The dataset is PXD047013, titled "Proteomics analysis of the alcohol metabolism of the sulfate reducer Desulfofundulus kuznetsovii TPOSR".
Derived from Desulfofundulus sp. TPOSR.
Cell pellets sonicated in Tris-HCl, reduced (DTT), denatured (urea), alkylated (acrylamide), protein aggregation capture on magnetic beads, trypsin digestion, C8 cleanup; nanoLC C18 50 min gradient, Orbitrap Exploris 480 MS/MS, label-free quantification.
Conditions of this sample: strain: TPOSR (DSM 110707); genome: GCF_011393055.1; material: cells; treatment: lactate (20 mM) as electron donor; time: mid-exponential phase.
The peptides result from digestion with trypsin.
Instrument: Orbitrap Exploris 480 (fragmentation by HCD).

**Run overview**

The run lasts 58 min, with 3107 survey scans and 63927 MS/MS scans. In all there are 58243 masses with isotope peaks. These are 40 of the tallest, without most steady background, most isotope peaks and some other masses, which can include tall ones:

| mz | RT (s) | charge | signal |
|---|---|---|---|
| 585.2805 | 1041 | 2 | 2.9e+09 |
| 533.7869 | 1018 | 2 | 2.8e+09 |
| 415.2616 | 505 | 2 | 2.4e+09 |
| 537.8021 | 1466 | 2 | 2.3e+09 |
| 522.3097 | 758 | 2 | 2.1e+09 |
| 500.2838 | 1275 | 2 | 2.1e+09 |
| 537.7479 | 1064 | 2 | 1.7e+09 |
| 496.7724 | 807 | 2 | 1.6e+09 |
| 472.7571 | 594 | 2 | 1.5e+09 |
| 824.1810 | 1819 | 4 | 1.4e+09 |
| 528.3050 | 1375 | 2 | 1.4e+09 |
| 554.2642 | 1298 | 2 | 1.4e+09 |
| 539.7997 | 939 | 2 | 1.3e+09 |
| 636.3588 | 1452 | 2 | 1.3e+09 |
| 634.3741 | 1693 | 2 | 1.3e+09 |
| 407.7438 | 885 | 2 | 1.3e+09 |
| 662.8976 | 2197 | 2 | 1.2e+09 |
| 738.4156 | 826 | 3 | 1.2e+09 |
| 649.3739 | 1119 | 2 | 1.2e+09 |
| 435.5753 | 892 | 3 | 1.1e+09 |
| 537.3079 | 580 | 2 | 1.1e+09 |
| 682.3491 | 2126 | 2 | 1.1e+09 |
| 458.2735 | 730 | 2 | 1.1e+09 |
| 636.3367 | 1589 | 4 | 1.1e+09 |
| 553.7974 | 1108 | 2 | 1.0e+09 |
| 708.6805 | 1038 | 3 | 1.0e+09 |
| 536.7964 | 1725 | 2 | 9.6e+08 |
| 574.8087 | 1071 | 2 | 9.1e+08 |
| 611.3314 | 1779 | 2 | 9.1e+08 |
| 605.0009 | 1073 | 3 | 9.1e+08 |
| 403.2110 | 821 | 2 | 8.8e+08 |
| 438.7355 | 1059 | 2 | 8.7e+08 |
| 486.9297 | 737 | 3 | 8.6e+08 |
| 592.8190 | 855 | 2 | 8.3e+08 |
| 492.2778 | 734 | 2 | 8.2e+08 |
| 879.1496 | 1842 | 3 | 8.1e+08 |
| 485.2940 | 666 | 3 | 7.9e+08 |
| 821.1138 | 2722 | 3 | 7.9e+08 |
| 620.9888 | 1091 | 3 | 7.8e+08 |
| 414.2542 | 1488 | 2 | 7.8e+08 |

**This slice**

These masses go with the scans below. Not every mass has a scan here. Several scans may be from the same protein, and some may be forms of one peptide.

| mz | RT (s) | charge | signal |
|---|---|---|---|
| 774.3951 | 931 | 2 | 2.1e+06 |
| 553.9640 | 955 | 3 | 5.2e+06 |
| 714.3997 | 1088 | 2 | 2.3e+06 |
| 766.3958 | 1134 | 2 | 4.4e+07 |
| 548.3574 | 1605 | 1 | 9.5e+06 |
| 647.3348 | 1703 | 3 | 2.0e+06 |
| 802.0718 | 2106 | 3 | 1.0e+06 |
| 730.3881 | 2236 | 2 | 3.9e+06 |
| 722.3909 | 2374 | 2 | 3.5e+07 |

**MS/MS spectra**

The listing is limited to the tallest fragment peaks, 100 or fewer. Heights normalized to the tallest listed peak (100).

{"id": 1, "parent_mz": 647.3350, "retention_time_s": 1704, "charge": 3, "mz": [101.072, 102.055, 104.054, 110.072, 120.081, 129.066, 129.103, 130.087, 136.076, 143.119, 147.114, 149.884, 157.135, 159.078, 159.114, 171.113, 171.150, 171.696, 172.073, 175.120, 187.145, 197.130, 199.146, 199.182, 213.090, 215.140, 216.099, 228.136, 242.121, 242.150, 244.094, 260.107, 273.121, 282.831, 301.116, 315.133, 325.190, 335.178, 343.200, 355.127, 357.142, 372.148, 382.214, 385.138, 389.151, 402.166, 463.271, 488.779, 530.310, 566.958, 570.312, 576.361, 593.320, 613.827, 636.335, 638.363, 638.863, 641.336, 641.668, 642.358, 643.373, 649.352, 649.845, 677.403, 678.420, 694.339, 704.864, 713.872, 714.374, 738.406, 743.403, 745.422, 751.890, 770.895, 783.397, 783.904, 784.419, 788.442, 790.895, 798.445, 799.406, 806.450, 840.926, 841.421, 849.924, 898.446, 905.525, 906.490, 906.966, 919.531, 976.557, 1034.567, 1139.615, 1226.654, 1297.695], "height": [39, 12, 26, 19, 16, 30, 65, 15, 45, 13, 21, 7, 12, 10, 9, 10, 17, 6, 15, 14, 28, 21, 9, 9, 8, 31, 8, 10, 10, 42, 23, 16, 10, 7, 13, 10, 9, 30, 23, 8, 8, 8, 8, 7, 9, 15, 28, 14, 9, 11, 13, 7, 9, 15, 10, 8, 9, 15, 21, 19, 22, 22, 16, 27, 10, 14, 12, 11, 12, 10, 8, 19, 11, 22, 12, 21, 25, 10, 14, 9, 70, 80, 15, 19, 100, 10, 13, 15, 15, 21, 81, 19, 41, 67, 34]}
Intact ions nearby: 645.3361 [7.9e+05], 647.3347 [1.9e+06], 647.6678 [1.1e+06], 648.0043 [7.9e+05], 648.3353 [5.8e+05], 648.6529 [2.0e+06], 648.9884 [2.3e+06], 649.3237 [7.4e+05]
Proposed peptide: GALTGNEASYGIETLKGMK
Confidence: 99%
Lower-ranked matches: none
Fragment ions:
y1	147.114
y3	335.178
y4	463.271
y5	576.361
y6	677.403
y7	806.450
y8	919.531
y9	976.557
y9 2+	488.779
y10	1139.615
y10 2+	570.312
y11	1226.654
y11 2+	613.827
y12	1297.695
y12 2+	649.352
y13 2+	713.872
y14 2+	770.895
y15 2+	799.406
y16 2+	849.924
y16 3+	566.958
b2	129.066
b3	242.150
b4	343.200
y1-H2O	129.103
y1-NH3	130.087
y7-H2O	788.442
y13-H2O 2+	704.864
y15-NH3 2+	790.895
y16-H2O 2+	840.926
y16-NH3 2+	841.421
b4-H2O	325.190
b5-H2O	382.214
a2	101.072
p-H2O 3+	641.336
p-NH3 3+	641.668
int GI-CO	143.119
int TG	159.078
int GI	171.113
int GN	172.073
int LT-CO	187.145
int LT-H2O	197.130
int LT	215.140
int NE-CO	216.099
int NE	244.094
int TGN	273.121
int GNE	301.116
int NEA	315.133
int TGNE	402.166
imm E	102.055
imm M	104.054
imm Y	136.076
y13 2+ isotope	714.374

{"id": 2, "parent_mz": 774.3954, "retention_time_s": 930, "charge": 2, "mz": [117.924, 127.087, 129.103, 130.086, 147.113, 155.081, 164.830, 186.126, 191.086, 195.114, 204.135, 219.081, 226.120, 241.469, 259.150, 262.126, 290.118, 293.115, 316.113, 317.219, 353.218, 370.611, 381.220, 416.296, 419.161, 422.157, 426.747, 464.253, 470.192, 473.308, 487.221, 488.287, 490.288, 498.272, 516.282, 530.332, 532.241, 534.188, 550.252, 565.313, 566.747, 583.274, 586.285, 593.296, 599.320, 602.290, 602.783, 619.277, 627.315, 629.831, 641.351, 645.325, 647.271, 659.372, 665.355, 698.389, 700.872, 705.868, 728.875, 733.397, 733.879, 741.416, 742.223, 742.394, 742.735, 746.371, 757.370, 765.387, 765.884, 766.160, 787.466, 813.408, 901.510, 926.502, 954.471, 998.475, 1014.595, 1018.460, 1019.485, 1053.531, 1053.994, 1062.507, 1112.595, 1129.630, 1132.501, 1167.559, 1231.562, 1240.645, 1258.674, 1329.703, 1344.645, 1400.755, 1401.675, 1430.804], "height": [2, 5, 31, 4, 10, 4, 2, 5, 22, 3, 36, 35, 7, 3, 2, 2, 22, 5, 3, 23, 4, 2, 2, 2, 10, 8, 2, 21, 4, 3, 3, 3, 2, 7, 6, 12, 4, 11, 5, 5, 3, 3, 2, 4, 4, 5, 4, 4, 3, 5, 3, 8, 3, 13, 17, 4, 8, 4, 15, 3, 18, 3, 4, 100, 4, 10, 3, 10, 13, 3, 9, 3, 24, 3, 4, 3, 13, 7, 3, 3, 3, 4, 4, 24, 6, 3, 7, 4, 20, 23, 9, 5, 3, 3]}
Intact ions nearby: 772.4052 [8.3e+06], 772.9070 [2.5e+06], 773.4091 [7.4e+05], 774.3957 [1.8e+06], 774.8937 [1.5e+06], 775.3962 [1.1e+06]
Proposed peptide: M[+15.9949]AAEDLNKEGGVLGK
Confidence: 99%
Lower-ranked matches: none
Fragment ions:
y1	147.113
y2	204.135
y3	317.219
y5	473.308
y6	530.332
y7	659.372
y8	787.466
y9	901.510
y10	1014.595
y11	1129.630
y11 2+	565.313
y12	1258.674
y12 2+	629.831
y13	1329.703
y13 2+	665.355
y14	1400.755
y14 2+	700.872
b2	219.081
b3	290.118
b4	419.161
b5	534.188
b6	647.271
b9	1018.460
b11	1132.501
b11 2+	566.747
b12	1231.562
b13	1344.645
b14	1401.675
y1-H2O	129.103
y1-NH3	130.086
y2-H2O	186.126
y11-NH3	1112.595
y12-H2O	1240.645
b2-CH4SO	155.081
b3-CH4SO	226.120
b5-CH4SO	470.192
b6-CH4SO	583.274
b12-CH4SO	1167.559
a2	191.086
a3	262.126
a6	619.277
p-CH4SO 2+	742.394
p-H2O 2+	765.387
p-NH3 2+	765.884
int AED	316.113

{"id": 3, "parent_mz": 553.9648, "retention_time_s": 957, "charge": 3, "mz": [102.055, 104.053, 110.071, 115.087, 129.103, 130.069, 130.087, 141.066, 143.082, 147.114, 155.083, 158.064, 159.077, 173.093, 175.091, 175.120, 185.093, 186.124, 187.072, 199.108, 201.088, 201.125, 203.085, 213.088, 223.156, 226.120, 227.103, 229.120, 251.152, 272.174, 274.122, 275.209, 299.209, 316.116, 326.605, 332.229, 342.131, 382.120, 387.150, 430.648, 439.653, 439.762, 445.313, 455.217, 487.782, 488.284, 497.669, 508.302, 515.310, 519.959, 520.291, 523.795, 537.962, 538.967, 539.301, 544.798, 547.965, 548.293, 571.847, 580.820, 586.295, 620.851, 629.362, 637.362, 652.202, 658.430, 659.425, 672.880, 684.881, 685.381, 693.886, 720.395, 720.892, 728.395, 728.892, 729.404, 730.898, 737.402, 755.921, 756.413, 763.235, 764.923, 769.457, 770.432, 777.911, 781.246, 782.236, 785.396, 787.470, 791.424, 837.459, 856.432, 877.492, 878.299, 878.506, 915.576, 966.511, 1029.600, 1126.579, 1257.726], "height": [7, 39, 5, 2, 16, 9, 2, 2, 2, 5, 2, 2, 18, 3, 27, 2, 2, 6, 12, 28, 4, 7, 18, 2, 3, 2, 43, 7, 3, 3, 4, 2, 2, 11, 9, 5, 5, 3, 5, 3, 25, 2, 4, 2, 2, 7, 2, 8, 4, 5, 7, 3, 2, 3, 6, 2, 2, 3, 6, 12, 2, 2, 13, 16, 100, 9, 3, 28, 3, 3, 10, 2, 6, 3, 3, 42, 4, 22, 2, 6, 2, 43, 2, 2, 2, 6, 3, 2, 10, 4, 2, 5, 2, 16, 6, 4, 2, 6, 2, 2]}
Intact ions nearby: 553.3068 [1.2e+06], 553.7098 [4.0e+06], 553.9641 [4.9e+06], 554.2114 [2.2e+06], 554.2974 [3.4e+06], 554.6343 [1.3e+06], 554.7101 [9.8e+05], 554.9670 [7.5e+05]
Proposed peptide: MAAEDLNKEGGVLGKK
Confidence: 99%
Lower-ranked matches: none
Fragment ions:
y1	147.114
y2	275.209
y3	332.229
y4	445.313
y4 2+	223.156
y7	658.430
y8	787.470
y9	915.576
y10	1029.600
y10 2+	515.310
y11 2+	571.847
y12	1257.726
y12 2+	629.362
y13 2+	693.886
y14 2+	729.404
y15 2+	764.923
b2	203.085
b3	274.122
y1-H2O	129.103
y1-NH3	130.087
y8-H2O	769.457
y8-NH3	770.432
y12-NH3 2+	620.851
y13-H2O 2+	684.881
y13-NH3 2+	685.381
y14-H2O 2+	720.395
y14-NH3 2+	720.892
y15-H2O 2+	755.921
y15-NH3 2+	756.413
a2	175.091
p-H2O 3+	547.965
p-NH3 3+	548.293
int LGK	299.209
int AED	316.116
int AAED	387.150
imm E	102.055
imm M	104.053

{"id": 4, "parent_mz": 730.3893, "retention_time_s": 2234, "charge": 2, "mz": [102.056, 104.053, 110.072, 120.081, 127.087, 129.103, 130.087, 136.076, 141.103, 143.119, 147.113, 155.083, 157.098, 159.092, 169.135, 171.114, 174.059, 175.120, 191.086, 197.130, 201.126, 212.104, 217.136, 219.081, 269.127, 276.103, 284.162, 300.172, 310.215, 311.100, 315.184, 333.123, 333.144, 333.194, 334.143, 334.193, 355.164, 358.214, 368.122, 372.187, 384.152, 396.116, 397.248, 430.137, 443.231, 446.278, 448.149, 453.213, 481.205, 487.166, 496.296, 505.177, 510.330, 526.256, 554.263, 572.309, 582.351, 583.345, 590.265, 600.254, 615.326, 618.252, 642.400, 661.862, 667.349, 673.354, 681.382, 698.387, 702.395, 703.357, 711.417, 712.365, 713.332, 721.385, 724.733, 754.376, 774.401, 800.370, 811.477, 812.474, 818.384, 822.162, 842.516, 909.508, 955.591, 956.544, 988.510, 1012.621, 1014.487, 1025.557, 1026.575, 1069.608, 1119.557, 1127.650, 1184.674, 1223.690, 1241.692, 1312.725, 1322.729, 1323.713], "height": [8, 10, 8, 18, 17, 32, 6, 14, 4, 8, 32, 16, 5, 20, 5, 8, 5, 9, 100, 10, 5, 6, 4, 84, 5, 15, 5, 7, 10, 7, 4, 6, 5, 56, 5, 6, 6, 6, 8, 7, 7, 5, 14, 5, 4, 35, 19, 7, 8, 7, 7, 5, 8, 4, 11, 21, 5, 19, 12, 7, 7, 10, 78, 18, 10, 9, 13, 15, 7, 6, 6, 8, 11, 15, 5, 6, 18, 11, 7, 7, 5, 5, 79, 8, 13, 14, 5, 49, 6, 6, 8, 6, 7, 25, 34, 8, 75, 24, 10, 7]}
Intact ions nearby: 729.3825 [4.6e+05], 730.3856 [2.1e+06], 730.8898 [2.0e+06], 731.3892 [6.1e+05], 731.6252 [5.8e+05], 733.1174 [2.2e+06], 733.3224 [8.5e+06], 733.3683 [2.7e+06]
Proposed peptide: M[+15.9949]AGGDGLLSPVLWK
Confidence: 99%
Lower-ranked matches: none
Fragment ions:
y1	147.113
y2	333.194
y3	446.278
y5	642.400
y7	842.516
y8	955.591
y9	1012.621
y10	1127.650
y11	1184.674
y12	1241.692
y13	1312.725
b2	219.081
b3	276.103
b4	333.123
b5	448.149
b6	505.177
b7	618.252
b9	818.384
b11	1014.487
y1-H2O	129.103
y1-NH3	130.087
y2-H2O	315.184
y6-H2O	711.417
y12-H2O	1223.690
b2-CH4SO	155.083
b3-CH4SO	212.104
b4-CH4SO	269.127
b5-CH4SO	384.152
b5-H2O	430.137
b6-H2O	487.166
b7-CH4SO	554.263
b7-H2O	600.254
b8-H2O	713.332
b9-CH4SO	754.376
b9-H2O	800.370
a2	191.086
a7	590.265
p-CH4SO 2+	698.387
p-H2O 2+	721.385
int PV-CO	169.135
int PV	197.130
int SPV	284.162
int LW	300.172
int PVL	310.215
int LSPV	397.248
int PVLW	496.296
imm M	104.053
imm W	159.092
Likely co-fragmented peptide: GLAEMLKGGVIMDVTTPEQAK (3+), giving b2 171.114, y5 572.309, y6 673.354, y7 774.401, b11 1069.608

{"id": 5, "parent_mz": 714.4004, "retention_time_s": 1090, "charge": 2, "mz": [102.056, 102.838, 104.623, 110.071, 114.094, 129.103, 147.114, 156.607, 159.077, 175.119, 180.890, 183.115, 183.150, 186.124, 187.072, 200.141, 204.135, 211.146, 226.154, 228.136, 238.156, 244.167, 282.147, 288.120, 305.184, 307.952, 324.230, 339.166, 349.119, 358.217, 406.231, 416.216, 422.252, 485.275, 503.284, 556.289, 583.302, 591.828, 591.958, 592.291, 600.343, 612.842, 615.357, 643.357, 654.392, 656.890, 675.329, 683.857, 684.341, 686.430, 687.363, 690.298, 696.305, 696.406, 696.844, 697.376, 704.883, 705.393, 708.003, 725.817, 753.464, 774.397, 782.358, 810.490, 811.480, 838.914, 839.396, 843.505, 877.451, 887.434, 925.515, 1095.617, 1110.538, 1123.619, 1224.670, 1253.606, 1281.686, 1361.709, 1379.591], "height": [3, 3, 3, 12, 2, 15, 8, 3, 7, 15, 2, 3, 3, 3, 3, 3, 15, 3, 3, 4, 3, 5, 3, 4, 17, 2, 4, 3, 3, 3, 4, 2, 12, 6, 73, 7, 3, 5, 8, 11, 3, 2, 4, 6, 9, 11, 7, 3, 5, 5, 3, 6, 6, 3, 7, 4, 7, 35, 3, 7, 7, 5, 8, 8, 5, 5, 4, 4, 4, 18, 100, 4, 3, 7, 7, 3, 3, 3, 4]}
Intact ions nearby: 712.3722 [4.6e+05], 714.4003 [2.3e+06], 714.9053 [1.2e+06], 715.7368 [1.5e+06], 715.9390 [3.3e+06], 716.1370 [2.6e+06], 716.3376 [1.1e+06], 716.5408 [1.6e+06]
Proposed peptide: DRVVAIVGDPTTGK
Confidence: 98%
Lower-ranked matches: none
Fragment ions:
y1	147.114
y2	204.135
y3	305.184
y4	406.231
y5	503.284
y7	675.329
y8	774.397
y13 2+	656.890
b6	654.392
b7	753.464
b8	810.490
b9	925.515
b11	1123.619
b12	1224.670
b12 2+	612.842
b13	1281.686
y1-H2O	129.103
y2-H2O	186.124
y5-H2O	485.275
a11	1095.617
p-H2O 2+	705.393
int TG	159.077

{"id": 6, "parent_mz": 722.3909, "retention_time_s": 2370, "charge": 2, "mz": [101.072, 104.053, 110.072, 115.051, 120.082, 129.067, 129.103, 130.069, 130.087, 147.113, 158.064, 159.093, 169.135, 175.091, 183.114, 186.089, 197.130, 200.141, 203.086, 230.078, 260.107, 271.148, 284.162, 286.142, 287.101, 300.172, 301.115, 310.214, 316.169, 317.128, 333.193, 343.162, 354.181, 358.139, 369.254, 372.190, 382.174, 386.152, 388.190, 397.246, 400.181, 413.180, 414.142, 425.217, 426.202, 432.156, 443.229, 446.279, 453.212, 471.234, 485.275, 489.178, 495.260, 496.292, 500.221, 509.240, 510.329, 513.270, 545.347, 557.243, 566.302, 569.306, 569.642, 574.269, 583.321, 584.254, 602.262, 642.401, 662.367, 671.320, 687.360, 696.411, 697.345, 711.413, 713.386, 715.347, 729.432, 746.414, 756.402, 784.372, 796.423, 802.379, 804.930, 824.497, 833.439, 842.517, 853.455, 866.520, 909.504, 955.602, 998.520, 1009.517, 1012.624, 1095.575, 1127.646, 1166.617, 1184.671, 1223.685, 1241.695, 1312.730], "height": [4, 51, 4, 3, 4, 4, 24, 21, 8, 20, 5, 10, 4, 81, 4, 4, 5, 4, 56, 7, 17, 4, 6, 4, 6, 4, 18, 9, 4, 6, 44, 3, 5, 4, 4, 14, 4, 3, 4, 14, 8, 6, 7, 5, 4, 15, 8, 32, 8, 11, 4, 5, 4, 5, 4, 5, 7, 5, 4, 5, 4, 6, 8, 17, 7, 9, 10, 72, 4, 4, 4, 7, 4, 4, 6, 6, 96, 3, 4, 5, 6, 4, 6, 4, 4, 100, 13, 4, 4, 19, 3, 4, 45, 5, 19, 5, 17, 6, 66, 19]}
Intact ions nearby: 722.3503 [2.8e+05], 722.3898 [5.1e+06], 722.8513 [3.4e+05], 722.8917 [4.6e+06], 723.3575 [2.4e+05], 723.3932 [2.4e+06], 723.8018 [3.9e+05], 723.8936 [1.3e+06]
Compared with scan 4, this peptide measures about 16.00 Da lighter. Recurring here: scan 4's y5, y7, y8, y9, y10, y11, y12 and y13. Moved by the same mass: that scan's b2 to 203.086, b3 to 260.107, b4 to 317.128, b5 to 432.156, b6 to 489.178.
Proposed peptide: MAGGDGLLSPVLWK
Confidence: 99%
Lower-ranked matches: none
Fragment ions:
y1	147.113
y2	333.193
y3	446.279
y4	545.347
y5	642.401
y6	729.432
y7	842.517
y8	955.602
y9	1012.624
y10	1127.646
y11	1184.671
y12	1241.695
y13	1312.730
b2	203.086
b3	260.107
b4	317.128
b5	432.156
b6	489.178
b7	602.262
b8	715.347
b9	802.379
y1-H2O	129.103
y1-NH3	130.087
y2-NH3	316.169
y12-H2O	1223.685
b5-H2O	414.142
b7-H2O	584.254
b9-H2O	784.372
a2	175.091
a7	574.269
p-H2O 2+	713.386
int AG-CO	101.072
int GG	115.051
int AG	129.067
int PV-CO	169.135
int AGG	186.089
int PV	197.130
int GGD	230.078
int SPV	284.162
int DGL	286.142
int GGDG	287.101
int LW	300.172
int AGGD	301.115
int PVL	310.214
int GDGL	343.162
int LSPV	397.246
int PVLW	496.292
imm M	104.053
imm W	159.093

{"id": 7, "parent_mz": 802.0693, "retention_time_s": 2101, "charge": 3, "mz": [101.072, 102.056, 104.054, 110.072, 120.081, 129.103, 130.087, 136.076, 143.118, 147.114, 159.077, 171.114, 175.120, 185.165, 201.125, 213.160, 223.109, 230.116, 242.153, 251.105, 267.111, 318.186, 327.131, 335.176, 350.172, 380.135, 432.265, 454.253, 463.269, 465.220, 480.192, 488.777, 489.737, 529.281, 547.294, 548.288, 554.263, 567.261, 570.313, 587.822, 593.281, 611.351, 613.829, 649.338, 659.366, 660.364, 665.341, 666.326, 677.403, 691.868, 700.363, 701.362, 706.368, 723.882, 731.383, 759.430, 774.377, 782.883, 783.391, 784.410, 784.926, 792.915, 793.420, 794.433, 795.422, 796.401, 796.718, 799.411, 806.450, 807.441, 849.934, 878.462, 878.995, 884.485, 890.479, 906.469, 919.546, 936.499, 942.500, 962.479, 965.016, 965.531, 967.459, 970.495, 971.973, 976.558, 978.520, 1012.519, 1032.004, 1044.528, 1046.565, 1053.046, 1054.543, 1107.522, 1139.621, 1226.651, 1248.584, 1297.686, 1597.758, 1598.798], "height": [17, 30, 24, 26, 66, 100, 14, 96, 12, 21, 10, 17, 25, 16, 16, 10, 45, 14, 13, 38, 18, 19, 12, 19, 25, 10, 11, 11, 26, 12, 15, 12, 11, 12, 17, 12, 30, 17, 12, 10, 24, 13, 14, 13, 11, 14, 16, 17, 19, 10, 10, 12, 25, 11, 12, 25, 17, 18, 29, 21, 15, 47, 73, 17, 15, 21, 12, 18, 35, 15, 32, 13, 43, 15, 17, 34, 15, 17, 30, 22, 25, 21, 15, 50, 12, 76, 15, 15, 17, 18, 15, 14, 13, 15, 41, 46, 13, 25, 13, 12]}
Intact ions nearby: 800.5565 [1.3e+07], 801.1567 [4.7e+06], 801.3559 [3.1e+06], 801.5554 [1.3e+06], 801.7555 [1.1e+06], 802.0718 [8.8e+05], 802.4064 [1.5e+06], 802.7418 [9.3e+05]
Relative to scan 1, this peptide measures about 464.20 Da heavier. Recurring here: that scan's y10, y10 2+, y11, y11 2+, y12, y12 2+, y15 2+ and y16 2+. Shifted by that mass: that scan's b2 to 593.281 (b6 here), b3 to 706.368 (b7 here).
Proposed peptide: IGFM[+15.9949]GALTGNEASYGIETLKGMK
Confidence: 99%
Lower-ranked matches: none
Fragment ions:
y1	147.114
y3	335.176
y4	463.269
y6	677.403
y7	806.450
y8	919.546
y9	976.558
y9 2+	488.777
y10	1139.621
y10 2+	570.313
y11	1226.651
y11 2+	613.829
y12	1297.686
y12 2+	649.338
y15 2+	799.411
y16 2+	849.934
y17 2+	906.469
y19 2+	970.495
b2	171.114
b3	318.186
b4	465.220
b6	593.281
b7	706.368
b11	1107.522
y1-H2O	129.103
y1-NH3	130.087
b6-CH4SO	529.281
b13-NH3	1248.584
a2	143.118
p-NH3 3+	796.401
int GAL	242.153
imm E	102.056
imm M	104.054
imm F	120.081
imm Y	136.076

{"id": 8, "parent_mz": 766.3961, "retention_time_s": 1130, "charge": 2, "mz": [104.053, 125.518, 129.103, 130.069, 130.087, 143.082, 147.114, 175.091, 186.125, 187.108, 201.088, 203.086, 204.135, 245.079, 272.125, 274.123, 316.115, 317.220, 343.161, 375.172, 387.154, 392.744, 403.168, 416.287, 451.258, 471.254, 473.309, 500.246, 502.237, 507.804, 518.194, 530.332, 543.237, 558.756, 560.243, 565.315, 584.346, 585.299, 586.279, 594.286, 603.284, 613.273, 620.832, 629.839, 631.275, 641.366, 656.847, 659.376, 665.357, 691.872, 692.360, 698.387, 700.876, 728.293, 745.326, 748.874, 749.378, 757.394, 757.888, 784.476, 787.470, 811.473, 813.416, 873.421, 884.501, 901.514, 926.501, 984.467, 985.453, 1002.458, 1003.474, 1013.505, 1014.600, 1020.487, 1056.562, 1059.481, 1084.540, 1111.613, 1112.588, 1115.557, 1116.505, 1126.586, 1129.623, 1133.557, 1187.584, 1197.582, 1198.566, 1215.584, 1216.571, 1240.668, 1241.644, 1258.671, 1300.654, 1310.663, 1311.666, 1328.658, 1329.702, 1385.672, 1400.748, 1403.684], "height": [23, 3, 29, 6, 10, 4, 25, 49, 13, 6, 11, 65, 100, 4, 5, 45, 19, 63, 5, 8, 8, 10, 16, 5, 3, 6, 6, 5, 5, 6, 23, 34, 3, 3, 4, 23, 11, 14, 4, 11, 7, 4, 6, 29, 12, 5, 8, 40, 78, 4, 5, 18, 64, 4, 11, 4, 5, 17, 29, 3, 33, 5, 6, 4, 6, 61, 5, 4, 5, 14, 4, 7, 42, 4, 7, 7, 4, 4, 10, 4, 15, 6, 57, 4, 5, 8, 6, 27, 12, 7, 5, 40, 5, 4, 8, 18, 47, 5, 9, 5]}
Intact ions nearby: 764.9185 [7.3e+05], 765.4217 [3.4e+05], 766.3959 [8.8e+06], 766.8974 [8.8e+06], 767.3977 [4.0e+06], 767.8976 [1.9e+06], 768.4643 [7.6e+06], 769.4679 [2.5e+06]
Compared with scan 2, the neutral mass is about 16.00 Da lighter. The peaks in common include that scan's y11, y11 2+, y12, y12 2+, y13, y13 2+, y14 and y14 2+. Shifted by that mass: scan 2's b2 to 203.086, b3 to 274.123, b4 to 403.168, b5 to 518.194, b6 to 631.275.
Proposed peptide: MAAEDLNKEGGVLGK
Confidence: 99%
Lower-ranked matches: none
Fragment ions:
y1	147.114
y2	204.135
y3	317.220
y4	416.287
y5	473.309
y6	530.332
y7	659.376
y8	787.470
y9	901.514
y9 2+	451.258
y10	1014.600
y10 2+	507.804
y11	1129.623
y11 2+	565.315
y12	1258.671
y12 2+	629.839
y13	1329.702
y13 2+	665.357
y14	1400.748
y14 2+	700.876
b2	203.086
b3	274.123
b4	403.168
b5	518.194
b6	631.275
b7	745.326
b8	873.421
b9	1002.458
b10	1059.481
b11	1116.505
b11 2+	558.756
b12	1215.584
b13	1328.658
b14	1385.672
y1-H2O	129.103
y1-NH3	130.087
y2-H2O	186.125
y2-NH3	187.108
y7-H2O	641.366
y11-H2O	1111.613
y12-H2O	1240.668
y12-NH3	1241.644
y12-H2O 2+	620.832
y13-NH3 2+	656.847
y14-H2O 2+	691.872
y14-NH3 2+	692.360
b6-H2O	613.273
b7-NH3	728.293
a2	175.091
a4	375.172
a6	603.284
a12	1187.584
a13	1300.654
p-H2O 2+	757.394
p-NH3 2+	757.888
int AA	143.082
int AE	201.088
int ED	245.079
int AAE	272.125
int AED	316.115
int DLN	343.161
int AAED	387.154
imm M	104.053

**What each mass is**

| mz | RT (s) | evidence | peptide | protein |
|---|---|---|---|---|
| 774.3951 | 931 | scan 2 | M[+15.9949]AAEDLNKEGGVLGK | Branched-chain amino acid transport system substrate-binding protein (A0A1M6ADM6) |
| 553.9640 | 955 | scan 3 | MAAEDLNKEGGVLGKK | Branched-chain amino acid transport system substrate-binding protein (A0A1M6ADM6) |
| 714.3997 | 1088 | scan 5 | DRVVAIVGDPTTGK | Branched-chain amino acid transport system substrate-binding protein (A0A1M6ADM6) |
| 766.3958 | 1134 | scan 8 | MAAEDLNKEGGVLGK | Branched-chain amino acid transport system substrate-binding protein (A0A1M6ADM6) |
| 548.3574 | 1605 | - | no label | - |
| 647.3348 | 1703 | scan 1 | GALTGNEASYGIETLKGMK | Branched-chain amino acid transport system substrate-binding protein (A0A1M6ADM6) |
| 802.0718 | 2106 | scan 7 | IGFM[+15.9949]GALTGNEASYGIETLKGMK | Branched-chain amino acid transport system substrate-binding protein (A0A1M6ADM6) |
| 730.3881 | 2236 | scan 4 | M[+15.9949]AGGDGLLSPVLWK | Branched-chain amino acid transport system substrate-binding protein (A0A1M6ADM6) |
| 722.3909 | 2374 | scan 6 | MAGGDGLLSPVLWK | Branched-chain amino acid transport system substrate-binding protein (A0A1M6ADM6) |

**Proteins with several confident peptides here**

- Scans 1, 2, 3, 4, 5, 6, 7 and 8: 6 peptides of Branched-chain amino acid transport system substrate-binding protein (SAMN02745219_00112, A0A1M6ADM6, Desulfofundulus thermosubterraneus). These scans cover residues 47-85, 111-124 and 265-278 of its 402 residues.